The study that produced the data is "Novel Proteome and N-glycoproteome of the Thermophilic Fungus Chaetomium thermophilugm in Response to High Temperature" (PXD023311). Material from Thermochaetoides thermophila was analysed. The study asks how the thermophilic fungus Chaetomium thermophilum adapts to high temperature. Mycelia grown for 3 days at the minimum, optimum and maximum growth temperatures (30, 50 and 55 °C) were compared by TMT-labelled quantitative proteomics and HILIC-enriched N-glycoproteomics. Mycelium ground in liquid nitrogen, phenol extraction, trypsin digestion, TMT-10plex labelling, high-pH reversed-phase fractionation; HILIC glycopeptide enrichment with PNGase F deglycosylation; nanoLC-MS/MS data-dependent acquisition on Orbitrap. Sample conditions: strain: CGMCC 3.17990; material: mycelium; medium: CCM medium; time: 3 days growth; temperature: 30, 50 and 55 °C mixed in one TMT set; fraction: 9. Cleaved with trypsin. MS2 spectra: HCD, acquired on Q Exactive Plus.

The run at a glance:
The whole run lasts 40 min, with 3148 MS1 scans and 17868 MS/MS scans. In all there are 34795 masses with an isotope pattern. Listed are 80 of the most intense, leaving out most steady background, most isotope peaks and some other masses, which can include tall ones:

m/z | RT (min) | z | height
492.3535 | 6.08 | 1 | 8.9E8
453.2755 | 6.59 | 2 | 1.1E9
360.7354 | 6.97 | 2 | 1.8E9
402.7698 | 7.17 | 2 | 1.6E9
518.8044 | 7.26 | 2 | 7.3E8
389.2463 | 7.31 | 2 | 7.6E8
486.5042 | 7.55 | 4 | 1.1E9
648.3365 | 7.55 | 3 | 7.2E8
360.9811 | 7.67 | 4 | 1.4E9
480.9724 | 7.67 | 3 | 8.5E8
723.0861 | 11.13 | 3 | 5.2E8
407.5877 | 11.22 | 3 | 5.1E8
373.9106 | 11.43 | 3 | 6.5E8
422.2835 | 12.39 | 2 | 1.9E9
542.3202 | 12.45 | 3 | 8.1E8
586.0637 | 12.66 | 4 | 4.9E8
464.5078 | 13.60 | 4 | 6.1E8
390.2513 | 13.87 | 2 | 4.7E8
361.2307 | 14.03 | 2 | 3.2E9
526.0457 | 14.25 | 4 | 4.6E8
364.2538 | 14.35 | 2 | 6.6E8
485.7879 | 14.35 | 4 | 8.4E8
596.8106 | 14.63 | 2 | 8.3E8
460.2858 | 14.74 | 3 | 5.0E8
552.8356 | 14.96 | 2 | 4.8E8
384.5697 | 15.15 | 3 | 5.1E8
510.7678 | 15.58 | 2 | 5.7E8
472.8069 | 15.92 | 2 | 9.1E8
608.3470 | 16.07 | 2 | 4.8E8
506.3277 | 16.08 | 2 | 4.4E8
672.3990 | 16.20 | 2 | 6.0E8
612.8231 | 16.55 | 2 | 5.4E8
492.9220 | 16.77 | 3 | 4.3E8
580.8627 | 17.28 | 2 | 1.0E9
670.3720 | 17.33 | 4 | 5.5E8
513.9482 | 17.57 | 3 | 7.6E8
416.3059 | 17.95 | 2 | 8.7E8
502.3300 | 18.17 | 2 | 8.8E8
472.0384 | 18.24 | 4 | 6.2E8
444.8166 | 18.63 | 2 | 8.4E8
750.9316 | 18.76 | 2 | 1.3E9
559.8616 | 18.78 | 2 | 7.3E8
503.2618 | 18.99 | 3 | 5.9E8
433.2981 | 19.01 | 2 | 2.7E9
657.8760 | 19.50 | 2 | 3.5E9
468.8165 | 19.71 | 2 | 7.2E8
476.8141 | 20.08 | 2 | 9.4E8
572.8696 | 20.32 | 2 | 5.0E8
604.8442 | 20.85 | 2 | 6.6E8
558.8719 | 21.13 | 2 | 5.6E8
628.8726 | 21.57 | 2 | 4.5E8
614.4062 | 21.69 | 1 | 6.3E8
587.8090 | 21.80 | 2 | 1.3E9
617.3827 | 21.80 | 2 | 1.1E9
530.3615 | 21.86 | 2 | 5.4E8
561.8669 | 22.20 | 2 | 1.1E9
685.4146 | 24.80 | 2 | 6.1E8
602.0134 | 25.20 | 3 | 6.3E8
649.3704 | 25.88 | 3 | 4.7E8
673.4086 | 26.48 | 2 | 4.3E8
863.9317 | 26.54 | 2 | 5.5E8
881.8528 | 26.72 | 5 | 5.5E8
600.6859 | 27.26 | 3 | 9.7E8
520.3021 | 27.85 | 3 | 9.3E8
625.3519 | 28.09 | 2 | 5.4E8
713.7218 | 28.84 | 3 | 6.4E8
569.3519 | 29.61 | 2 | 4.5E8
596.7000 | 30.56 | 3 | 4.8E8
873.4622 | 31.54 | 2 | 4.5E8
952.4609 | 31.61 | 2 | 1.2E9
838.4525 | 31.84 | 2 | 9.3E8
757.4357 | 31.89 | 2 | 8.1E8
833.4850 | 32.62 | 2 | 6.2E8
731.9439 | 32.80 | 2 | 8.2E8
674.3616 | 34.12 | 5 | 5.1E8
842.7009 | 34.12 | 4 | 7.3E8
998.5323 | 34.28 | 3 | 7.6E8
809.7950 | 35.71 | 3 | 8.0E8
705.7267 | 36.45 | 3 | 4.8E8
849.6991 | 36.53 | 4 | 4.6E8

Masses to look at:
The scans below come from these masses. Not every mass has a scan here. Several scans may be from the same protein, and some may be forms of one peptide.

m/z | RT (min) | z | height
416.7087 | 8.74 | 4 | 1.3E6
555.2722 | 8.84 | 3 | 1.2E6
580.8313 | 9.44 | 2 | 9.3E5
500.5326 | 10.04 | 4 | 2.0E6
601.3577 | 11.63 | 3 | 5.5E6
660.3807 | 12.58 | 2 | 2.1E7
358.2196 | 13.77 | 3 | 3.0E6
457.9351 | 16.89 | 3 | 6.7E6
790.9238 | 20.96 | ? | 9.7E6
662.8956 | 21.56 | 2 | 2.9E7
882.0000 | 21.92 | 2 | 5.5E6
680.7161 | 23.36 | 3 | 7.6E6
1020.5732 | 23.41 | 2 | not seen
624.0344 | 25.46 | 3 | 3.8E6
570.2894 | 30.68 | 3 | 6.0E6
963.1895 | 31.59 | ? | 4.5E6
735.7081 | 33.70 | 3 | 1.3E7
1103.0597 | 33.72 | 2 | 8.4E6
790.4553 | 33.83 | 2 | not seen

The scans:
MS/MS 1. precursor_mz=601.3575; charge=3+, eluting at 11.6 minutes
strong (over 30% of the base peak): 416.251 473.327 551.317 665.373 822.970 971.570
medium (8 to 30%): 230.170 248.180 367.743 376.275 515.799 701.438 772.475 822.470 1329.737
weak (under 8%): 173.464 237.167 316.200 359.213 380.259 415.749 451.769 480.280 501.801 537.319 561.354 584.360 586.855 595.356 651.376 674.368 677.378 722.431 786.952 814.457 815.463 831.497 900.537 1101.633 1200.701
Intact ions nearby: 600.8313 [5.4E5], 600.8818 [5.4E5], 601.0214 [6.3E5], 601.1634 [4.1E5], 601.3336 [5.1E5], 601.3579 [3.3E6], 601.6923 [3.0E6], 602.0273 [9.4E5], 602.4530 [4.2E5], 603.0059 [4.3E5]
Assigned peaks: 376.275 [y1] | 473.327 [y2] | 237.167 [y2^2+] | 701.438 [y4] | 772.475 [y5] | 900.537 [y7] | 971.570 [y8] | 722.431 [y10^2+] | 359.213 [b1] | 831.497 [b3] | 416.251 [b3^2+] | 451.769 [b4^2+] | 480.280 [b5^2+] | 515.799 [b6^2+] | 1101.633 [b7] | 551.317 [b7^2+] | 1200.701 [b8] | 1329.737 [b9] | 665.373 [b9^2+] | 584.360 [y3-18] | 595.356 [parent-18^3+] | 230.170 [whole tag]
Shortlist: {"(+229.16)-EK(+229.16)N(+0.98)AGAAVEPK(+229.16)": "firm, 99%"}
Protein: Putative tRNA-binding protein (CTHT_0035530, G0S6Y9, Chaetomium thermophilum)

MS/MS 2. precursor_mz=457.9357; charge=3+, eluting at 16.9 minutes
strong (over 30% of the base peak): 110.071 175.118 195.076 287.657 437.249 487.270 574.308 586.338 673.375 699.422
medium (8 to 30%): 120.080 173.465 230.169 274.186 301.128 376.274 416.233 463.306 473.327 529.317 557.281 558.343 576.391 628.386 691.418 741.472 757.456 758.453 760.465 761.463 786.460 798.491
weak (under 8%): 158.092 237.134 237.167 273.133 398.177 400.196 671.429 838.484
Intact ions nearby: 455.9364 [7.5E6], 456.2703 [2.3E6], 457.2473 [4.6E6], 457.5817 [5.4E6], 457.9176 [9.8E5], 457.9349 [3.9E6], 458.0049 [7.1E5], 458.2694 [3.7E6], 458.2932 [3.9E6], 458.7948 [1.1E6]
Assigned peaks: 175.118 [y1] | 274.186 [y2] | 437.249 [y3] | 574.308 [y4] | 287.657 [y4^2+] | 673.375 [y5] | 786.460 [y6] | 416.233 [b2] | 487.270 [b3] | 586.338 [b4] | 699.422 [b5] | 798.491 [b6] | 158.092 [y1-17] | 557.281 [y4-17] | 558.343 [a4] | 671.429 [a5] | 237.134 [int VH] | 273.133 [int HY-28] | 301.128 [int HY] | 400.196 [int VHY] | 110.071 [imm H] | 230.169 [whole tag]
Shortlist: {"(+229.16)-EGAVLVHYVR": "firm, 99%"}
Protein: tRNA (guanine(37)-N1)-methyltransferase (TRM5, G0SEU7, Chaetomium thermophilum)

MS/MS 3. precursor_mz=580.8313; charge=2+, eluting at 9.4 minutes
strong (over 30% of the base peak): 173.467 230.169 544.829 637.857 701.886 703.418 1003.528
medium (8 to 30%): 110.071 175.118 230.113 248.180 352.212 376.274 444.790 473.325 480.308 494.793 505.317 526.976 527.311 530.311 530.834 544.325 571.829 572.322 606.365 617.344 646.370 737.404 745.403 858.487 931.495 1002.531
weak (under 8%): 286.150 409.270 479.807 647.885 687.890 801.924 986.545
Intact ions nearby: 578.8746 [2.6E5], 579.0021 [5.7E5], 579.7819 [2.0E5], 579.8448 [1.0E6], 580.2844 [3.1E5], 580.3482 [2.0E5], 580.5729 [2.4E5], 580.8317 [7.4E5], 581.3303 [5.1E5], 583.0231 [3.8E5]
Assigned peaks: 175.118 [y1] | 544.325 [y4] | 617.344 [b4] | 745.403 [b5] | 858.487 [b6] | 986.545 [b7] | 286.150 [y2-17] | 571.829 [parent-18^2+] | 572.322 [parent-17^2+] | 230.169 [whole tag]
Shortlist: {"(+229.16)-SNSVQIQR": "firm, 99%"}
Protein: triacylglycerol lipase (CTHT_0070750, G0SFG7, Chaetomium thermophilum)

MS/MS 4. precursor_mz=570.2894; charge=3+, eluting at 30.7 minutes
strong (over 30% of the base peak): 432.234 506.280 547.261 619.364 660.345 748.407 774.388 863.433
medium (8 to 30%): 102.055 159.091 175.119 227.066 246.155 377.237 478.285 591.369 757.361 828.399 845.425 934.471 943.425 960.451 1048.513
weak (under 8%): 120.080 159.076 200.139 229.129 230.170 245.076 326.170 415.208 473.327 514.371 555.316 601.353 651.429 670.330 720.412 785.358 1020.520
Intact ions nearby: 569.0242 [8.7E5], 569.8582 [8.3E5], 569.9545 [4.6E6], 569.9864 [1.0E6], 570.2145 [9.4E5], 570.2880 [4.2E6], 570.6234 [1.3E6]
Assigned peaks: none
Shortlist: unknown

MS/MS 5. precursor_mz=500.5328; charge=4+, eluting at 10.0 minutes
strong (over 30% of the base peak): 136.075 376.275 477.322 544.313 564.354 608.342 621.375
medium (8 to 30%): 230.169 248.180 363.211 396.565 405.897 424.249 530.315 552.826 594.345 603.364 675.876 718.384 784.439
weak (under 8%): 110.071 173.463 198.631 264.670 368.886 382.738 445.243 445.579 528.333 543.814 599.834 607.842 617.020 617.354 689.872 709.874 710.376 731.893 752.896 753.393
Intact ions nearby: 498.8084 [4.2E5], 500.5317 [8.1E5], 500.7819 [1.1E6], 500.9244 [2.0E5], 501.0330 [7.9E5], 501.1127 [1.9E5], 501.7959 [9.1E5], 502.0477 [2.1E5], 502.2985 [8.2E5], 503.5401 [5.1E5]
Assigned peaks: 376.275 [y1] | 477.322 [y2] | 564.354 [y3] | 621.375 [y4] | 784.439 [y5] | 731.893 [y11^2+] | 424.249 [b2] | 382.738 [b5^2+] | 544.313 [b8^2+] | 363.211 [b8^3+] | 608.342 [b9^2+] | 405.897 [b9^3+] | 689.872 [b10^2+] | 718.384 [b11^2+] | 603.364 [y4-18] | 599.834 [b9-17^2+] | 709.874 [b11-17^2+] | 752.896 [b12-18^2+] | 753.393 [b12-17^2+] | 110.071 [imm H] | 136.075 [imm Y] | 230.169 [whole tag] | 710.376 [b11-17^2+ iso1]
Shortlist: {"(+229.16)-GHLARPPEQYGSTK(+229.16)": "firm, 99%"}
Protein: Putative aryl-alcohol protein (CTHT_0046570, G0S9N9, Chaetomium thermophilum)

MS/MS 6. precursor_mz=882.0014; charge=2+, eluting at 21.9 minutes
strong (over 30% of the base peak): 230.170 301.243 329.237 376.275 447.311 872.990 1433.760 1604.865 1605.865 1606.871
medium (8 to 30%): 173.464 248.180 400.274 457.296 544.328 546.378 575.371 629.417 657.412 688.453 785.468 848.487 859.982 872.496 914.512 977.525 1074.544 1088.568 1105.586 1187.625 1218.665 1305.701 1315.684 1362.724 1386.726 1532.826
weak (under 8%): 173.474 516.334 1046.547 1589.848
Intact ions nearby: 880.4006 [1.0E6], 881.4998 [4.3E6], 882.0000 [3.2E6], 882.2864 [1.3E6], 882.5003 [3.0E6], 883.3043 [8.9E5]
Assigned peaks: 376.275 [y1] | 447.311 [y2] | 575.371 [y3] | 688.453 [y4] | 848.487 [y5] | 977.525 [y6] | 1105.586 [y7] | 1218.665 [y8] | 1305.701 [y9] | 1362.724 [y10] | 1433.760 [y11] | 329.237 [b1] | 400.274 [b2] | 457.296 [b3] | 544.328 [b4] | 657.412 [b5] | 785.468 [b6] | 914.512 [b7] | 1074.544 [b8] | 1187.625 [b9] | 1315.684 [b10] | 1386.726 [b11] | 301.243 [a1] | 516.334 [a4] | 629.417 [a5] | 1046.547 [a8] | 872.496 [parent-18^2+] | 872.990 [parent-17^2+] | 230.170 [whole tag]
Shortlist: {"(+229.16)-VAGSLQEC(+57.02)LQAK(+229.16) at M+1": "firm, 99%"}
Protein: adenosine deaminase (CTHT_0041000, G0SA49, Chaetomium thermophilum)

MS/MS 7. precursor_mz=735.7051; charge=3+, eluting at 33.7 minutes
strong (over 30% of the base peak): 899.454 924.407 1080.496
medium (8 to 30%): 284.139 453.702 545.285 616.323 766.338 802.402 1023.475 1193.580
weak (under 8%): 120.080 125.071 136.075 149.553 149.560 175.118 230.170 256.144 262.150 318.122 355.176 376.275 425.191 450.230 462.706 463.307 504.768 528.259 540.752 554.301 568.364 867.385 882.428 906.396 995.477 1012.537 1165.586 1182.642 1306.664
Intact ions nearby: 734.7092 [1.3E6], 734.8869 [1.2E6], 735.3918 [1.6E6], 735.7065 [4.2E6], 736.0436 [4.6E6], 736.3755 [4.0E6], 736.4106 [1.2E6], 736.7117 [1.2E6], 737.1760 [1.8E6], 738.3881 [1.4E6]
Assigned peaks: 175.118 [y1] | 545.285 [y4] | 616.323 [y5] | 802.402 [y6] | 899.454 [y7] | 450.230 [y7^2+] | 1012.537 [y8] | 1182.642 [y10] | 766.338 [b4] | 867.385 [b5] | 924.407 [b6] | 1023.475 [b7] | 1080.496 [b8] | 1193.580 [b9] | 1306.664 [b10] | 318.122 [y2-17] | 528.259 [y4-17] | 882.428 [y7-17] | 906.396 [b6-18] | 995.477 [a7] | 1165.586 [a9] | 256.144 [int PW-28] | 284.139 [int PW] | 355.176 [int PWA] | 120.080 [imm F] | 230.170 [whole tag]
Shortlist: {"(+229.16)-FC(+57.02)NDTGVGLIPWAPLC(+57.02)R": "firm, 99%"}
Protein: Putative aryl-alcohol protein (CTHT_0046570, G0S9N9, Chaetomium thermophilum)

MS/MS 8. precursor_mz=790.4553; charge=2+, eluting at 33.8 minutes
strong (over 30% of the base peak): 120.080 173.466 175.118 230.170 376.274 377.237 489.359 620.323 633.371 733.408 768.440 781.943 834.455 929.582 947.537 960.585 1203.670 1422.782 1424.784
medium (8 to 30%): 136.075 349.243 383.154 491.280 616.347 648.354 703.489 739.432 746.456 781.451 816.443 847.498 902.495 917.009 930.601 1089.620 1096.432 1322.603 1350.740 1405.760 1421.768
Assigned peaks: 175.118 [y1] | 633.371 [y5] | 746.456 [y6] | 847.498 [y7] | 960.585 [y8] | 1089.620 [y9] | 1203.670 [y10] | 377.237 [b1] | 491.280 [b2] | 620.323 [b3] | 733.408 [b4] | 834.455 [b5] | 947.537 [b6] | 616.347 [y5-17] | 816.443 [b5-18] | 349.243 [a1] | 781.451 [parent-18^2+] | 781.943 [parent-17^2+] | 120.080 [imm F] | 230.170 [whole tag]
Shortlist: {"(+229.16)-FNELTLPTFLR": "firm, 99%"}
Protein: Phosphatidylserine decarboxylase proenzyme 1, mitochondrial (PSD1, G0SGZ1, Chaetomium thermophilum)

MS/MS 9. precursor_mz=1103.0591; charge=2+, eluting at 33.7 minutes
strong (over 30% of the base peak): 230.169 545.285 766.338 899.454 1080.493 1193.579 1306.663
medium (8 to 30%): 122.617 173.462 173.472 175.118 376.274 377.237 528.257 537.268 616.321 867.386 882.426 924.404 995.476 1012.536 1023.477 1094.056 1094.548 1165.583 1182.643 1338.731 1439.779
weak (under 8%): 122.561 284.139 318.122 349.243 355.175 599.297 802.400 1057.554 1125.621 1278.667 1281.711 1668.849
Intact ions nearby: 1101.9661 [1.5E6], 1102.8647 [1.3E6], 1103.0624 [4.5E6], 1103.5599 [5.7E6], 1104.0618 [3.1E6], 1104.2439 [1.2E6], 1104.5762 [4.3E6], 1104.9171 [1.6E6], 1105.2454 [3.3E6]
Same neutral mass as scan 7, at another charge and at about the same time. The peaks in common include scan 7's b10, y1, y4, y5, y6, y7, y8 and y10.
Assigned peaks: 175.118 [y1] | 545.285 [y4] | 616.321 [y5] | 802.400 [y6] | 899.454 [y7] | 1012.536 [y8] | 1125.621 [y9] | 1182.643 [y10] | 1281.711 [y11] | 1338.731 [y12] | 1439.779 [y13] | 1668.849 [y15] | 377.237 [b1] | 537.268 [b2] | 766.338 [b4] | 867.386 [b5] | 924.404 [b6] | 1023.477 [b7] | 1080.493 [b8] | 1193.579 [b9] | 1306.663 [b10] | 318.122 [y2-17] | 528.257 [y4-17] | 599.297 [y5-17] | 882.426 [y7-17] | 349.243 [a1] | 995.476 [a7] | 1165.583 [a9] | 1278.667 [a10] | 1094.056 [parent-18^2+] | 1094.548 [parent-17^2+] | 284.139 [int PW] | 355.175 [int PWA] | 230.169 [whole tag]
Shortlist: {"(+229.16)-FC(+57.02)NDTGVGLIPWAPLC(+57.02)R": "firm, 99%"}
Protein: Putative aryl-alcohol protein (CTHT_0046570, G0S9N9, Chaetomium thermophilum)

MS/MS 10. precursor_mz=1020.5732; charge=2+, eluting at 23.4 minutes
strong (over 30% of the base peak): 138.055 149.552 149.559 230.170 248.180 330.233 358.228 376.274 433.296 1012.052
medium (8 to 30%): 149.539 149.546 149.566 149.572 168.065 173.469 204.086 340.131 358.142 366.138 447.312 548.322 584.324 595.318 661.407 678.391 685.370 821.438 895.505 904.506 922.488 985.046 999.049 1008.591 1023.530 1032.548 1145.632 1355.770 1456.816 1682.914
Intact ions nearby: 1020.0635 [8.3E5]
Assigned peaks: 376.274 [y1] | 433.296 [y2] | 548.322 [y3] | 661.407 [y4] | 1032.548 [y7] | 1145.632 [y8] | 1355.770 [y10] | 678.391 [y10^2+] | 1456.816 [y11] | 1682.914 [y13] | 358.228 [b1] | 584.324 [b3] | 685.370 [b4] | 895.505 [b6] | 1008.591 [b7] | 330.233 [a1] | 1012.052 [parent-17^2+] | 230.170 [whole tag]
Shortlist: {"(+229.16)-QPETPLLQNEIDGK(+229.16)": "firm, 99%"}
Protein: adenosine deaminase (CTHT_0041000, G0SA49, Chaetomium thermophilum)

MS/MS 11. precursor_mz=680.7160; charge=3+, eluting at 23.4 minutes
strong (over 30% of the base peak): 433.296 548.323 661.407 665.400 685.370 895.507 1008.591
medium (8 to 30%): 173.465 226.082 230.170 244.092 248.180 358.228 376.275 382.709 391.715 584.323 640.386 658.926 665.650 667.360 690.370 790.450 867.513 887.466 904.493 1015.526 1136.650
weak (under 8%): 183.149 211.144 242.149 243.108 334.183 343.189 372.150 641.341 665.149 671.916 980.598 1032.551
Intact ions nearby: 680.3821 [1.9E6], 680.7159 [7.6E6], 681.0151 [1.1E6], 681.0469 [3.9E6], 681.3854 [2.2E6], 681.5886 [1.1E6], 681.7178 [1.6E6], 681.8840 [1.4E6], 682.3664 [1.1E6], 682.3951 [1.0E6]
Same neutral mass as scan 10, in a different charge state and at about the same time. Recurring here: scan 10's b4, b6, b7, y1, y2, y3, y4 and y7.
Assigned peaks: 376.275 [y1] | 433.296 [y2] | 548.323 [y3] | 661.407 [y4] | 790.450 [y5] | 904.493 [y6] | 1032.551 [y7] | 358.228 [b1] | 584.323 [b3] | 685.370 [b4] | 895.507 [b6] | 1008.591 [b7] | 1136.650 [b8] | 887.466 [y6-17] | 1015.526 [y7-17] | 667.360 [b4-18] | 867.513 [a6] | 980.598 [a7] | 183.149 [int PL-28] | 211.144 [int PL] | 226.082 [int NE-18] | 242.149 [int LQ] | 243.108 [int QN] | 244.092 [int NE] | 372.150 [int QNE] | 230.170 [whole tag]
Shortlist: {"(+229.16)-QPETPLLQNEIDGK(+229.16)": "firm, 99%"}
Protein: adenosine deaminase (CTHT_0041000, G0SA49, Chaetomium thermophilum)

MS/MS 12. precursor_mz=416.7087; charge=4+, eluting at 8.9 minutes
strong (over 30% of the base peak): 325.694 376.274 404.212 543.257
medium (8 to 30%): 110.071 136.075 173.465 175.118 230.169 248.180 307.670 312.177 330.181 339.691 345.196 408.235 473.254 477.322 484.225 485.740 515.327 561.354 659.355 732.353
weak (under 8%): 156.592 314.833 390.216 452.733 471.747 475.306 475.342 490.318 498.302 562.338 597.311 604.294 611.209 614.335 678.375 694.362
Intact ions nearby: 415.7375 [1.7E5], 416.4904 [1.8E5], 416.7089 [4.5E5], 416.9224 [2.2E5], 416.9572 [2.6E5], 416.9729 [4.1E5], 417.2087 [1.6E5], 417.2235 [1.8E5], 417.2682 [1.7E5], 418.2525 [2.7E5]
Assigned peaks: 175.118 [y1] | 312.177 [y2] | 156.592 [y2^2+] | 484.225 [y4] | 597.311 [y5] | 694.362 [y6] | 345.196 [b1] | 473.254 [b2] | 604.294 [b3] | 732.353 [b4] | 110.071 [imm H] | 230.169 [whole tag]
Shortlist: {"(+229.16)-DQMQHTPLGDHR": "firm, 99%"}
Protein: non-specific serine/threonine protein kinase (CTHT_0031400, G0S4L2, Chaetomium thermophilum)

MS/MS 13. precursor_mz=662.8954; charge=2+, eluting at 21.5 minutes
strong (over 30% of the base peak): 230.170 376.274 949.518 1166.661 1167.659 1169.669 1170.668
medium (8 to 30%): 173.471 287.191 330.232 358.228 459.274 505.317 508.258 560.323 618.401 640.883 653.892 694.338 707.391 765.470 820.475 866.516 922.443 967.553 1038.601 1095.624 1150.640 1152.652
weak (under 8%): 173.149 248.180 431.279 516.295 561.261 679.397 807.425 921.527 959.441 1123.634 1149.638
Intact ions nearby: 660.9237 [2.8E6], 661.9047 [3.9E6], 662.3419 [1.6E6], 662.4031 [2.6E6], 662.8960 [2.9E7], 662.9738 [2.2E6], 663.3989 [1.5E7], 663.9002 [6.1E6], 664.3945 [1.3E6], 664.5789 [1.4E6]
Assigned peaks: 376.274 [y1] | 505.317 [y2] | 618.401 [y3] | 765.470 [y4] | 866.516 [y5] | 1038.601 [y7] | 287.191 [b1] | 358.228 [b2] | 459.274 [b3] | 560.323 [b4] | 707.391 [b5] | 820.475 [b6] | 949.518 [b7] | 330.232 [a2] | 431.279 [a3] | 679.397 [a5] | 921.527 [a7] | 653.892 [parent-18^2+] | 230.170 [whole tag]
Shortlist: {"(+229.16)-GATTFLEK(+229.16)": "firm, 99%"}
Protein: Nucleoporin NIC96 (NIC96, G0S024, Chaetomium thermophilum)

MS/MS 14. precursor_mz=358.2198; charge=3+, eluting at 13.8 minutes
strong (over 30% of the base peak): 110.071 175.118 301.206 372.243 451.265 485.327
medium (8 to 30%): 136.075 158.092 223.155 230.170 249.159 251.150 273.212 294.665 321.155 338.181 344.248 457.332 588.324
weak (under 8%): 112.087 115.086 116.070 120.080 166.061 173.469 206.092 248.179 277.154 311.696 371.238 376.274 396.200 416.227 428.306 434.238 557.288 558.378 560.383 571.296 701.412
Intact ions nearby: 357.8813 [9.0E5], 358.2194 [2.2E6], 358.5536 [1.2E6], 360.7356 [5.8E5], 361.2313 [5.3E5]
Assigned peaks: 175.118 [y1] | 338.181 [y2] | 451.265 [y3] | 588.324 [y4] | 294.665 [y4^2+] | 701.412 [y5] | 301.206 [b1] | 372.243 [b2] | 485.327 [b3] | 311.696 [b4^2+] | 158.092 [y1-17] | 321.155 [y2-17] | 434.238 [y3-17] | 571.296 [y4-17] | 273.212 [a1] | 344.248 [a2] | 457.332 [a3] | 223.155 [int IH-28] | 249.159 [int LY-28] | 251.150 [int IH] | 277.154 [int LY] | 110.071 [imm H] | 112.087 [imm R-17] | 136.075 [imm Y] | 230.170 [whole tag]
Shortlist: {"(+229.16)-AAIHLYR": "firm, 99%"}
Protein: N-acetyltransferase domain-containing protein (CTHT_0063490, G0SEE8, Chaetomium thermophilum)

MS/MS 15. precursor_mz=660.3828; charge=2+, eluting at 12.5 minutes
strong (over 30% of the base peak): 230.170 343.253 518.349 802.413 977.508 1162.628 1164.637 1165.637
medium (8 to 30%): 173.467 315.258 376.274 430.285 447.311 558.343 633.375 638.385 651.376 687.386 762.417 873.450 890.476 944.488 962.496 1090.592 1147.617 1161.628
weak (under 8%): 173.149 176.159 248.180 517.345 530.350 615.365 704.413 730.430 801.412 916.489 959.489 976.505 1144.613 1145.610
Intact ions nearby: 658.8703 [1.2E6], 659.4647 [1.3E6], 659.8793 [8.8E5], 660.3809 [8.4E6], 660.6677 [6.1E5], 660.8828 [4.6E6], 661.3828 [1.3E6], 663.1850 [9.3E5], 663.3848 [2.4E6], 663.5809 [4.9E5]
Assigned peaks: 376.274 [y1] | 447.311 [y2] | 518.349 [y3] | 633.375 [y4] | 762.417 [y5] | 890.476 [y6] | 977.508 [y7] | 343.253 [b1] | 430.285 [b2] | 558.343 [b3] | 687.386 [b4] | 802.413 [b5] | 873.450 [b6] | 944.488 [b7] | 615.365 [y4-18] | 959.489 [y7-18] | 315.258 [a1] | 530.350 [a3] | 916.489 [a7] | 651.376 [parent-18^2+] | 230.170 [whole tag]
Shortlist: {"(+229.16)-LSQEDAAK(+229.16)": "firm, 99%"}
Protein: Putative oxysterol binding protein (CTHT_0010330, G0S0K4, Chaetomium thermophilum)

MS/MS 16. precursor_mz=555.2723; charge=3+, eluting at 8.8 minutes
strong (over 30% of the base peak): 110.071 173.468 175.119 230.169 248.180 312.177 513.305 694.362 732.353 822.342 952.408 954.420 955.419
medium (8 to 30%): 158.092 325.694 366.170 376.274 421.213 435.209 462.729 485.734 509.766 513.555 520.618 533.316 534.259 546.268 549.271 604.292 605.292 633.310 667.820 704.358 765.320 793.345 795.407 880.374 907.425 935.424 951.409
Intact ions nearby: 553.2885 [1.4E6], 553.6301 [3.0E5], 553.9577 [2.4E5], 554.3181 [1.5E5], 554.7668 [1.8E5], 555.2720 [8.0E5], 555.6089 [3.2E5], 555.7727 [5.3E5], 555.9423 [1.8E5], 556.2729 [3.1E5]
The same neutral mass as scan 12, in a different charge state and at about the same time. The peaks in common include scan 12's b3, b4, y1, y2 and y6.
Assigned peaks: 175.119 [y1] | 312.177 [y2] | 694.362 [y6] | 795.407 [y7] | 604.292 [b3] | 732.353 [b4] | 435.209 [b5^2+] | 485.734 [b6^2+] | 534.259 [b7^2+] | 158.092 [y1-17] | 667.820 [b10-18^2+] | 704.358 [a4] | 549.271 [parent-18^3+] | 110.071 [imm H] | 230.169 [whole tag]
Shortlist: {"(+229.16)-DQMQHTPLGDHR": "good, 90%"}
Protein: non-specific serine/threonine protein kinase (CTHT_0031400, G0S4L2, Chaetomium thermophilum)

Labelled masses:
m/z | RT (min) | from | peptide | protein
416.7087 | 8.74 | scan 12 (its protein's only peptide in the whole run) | (+229.16)-DQMQHTPLGDHR | non-specific serine/threonine protein kinase (G0S4L2) (rests on one peptide)
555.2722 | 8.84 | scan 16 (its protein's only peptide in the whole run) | (+229.16)-DQMQHTPLGDHR | non-specific serine/threonine protein kinase (G0S4L2) (rests on one peptide)
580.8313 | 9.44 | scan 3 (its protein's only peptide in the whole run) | (+229.16)-SNSVQIQR | triacylglycerol lipase (G0SFG7) (rests on one peptide)
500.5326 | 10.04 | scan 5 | (+229.16)-GHLARPPEQYGSTK(+229.16) | Putative aryl-alcohol protein (G0S9N9)
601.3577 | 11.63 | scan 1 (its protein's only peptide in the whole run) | (+229.16)-EK(+229.16)N(+0.98)AGAAVEPK(+229.16) | Putative tRNA-binding protein (G0S6Y9) (rests on one peptide)
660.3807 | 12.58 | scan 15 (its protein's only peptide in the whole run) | (+229.16)-LSQEDAAK(+229.16) | Putative oxysterol binding protein (G0S0K4) (rests on one peptide)
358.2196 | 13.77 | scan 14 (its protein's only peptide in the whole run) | (+229.16)-AAIHLYR | N-acetyltransferase domain-containing protein (G0SEE8) (rests on one peptide)
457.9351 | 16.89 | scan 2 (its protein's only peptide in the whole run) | (+229.16)-EGAVLVHYVR | TRM5 (rests on one peptide)
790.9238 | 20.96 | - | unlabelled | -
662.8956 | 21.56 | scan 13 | (+229.16)-GATTFLEK(+229.16) | NIC96
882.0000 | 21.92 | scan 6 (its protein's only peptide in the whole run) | (+229.16)-VAGSLQEC(+57.02)LQAK(+229.16) at M+1 | adenosine deaminase (G0SA49) (rests on one peptide)
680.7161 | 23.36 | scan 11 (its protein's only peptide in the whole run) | (+229.16)-QPETPLLQNEIDGK(+229.16) | adenosine deaminase (G0SA49) (rests on one peptide)
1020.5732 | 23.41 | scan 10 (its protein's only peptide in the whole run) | (+229.16)-QPETPLLQNEIDGK(+229.16) | adenosine deaminase (G0SA49) (rests on one peptide)
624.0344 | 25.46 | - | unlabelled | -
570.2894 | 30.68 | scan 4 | unlabelled | -
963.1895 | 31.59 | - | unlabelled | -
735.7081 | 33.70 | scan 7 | (+229.16)-FC(+57.02)NDTGVGLIPWAPLC(+57.02)R | Putative aryl-alcohol protein (G0S9N9)
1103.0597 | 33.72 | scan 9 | (+229.16)-FC(+57.02)NDTGVGLIPWAPLC(+57.02)R | Putative aryl-alcohol protein (G0S9N9)
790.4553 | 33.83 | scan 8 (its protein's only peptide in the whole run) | (+229.16)-FNELTLPTFLR | PSD1 (rests on one peptide)

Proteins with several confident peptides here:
- Scans 5, 7 and 9: 2 peptides of Putative aryl-alcohol protein (CTHT_0046570, G0S9N9, Chaetomium thermophilum). These scans cover residues 236-266 of its 360 residues.
- Scans 6, 10 and 11: 2 peptides of adenosine deaminase (CTHT_0041000, G0SA49, Chaetomium thermophilum). These scans cover residues 26-39 and 395-406 of its 619 residues.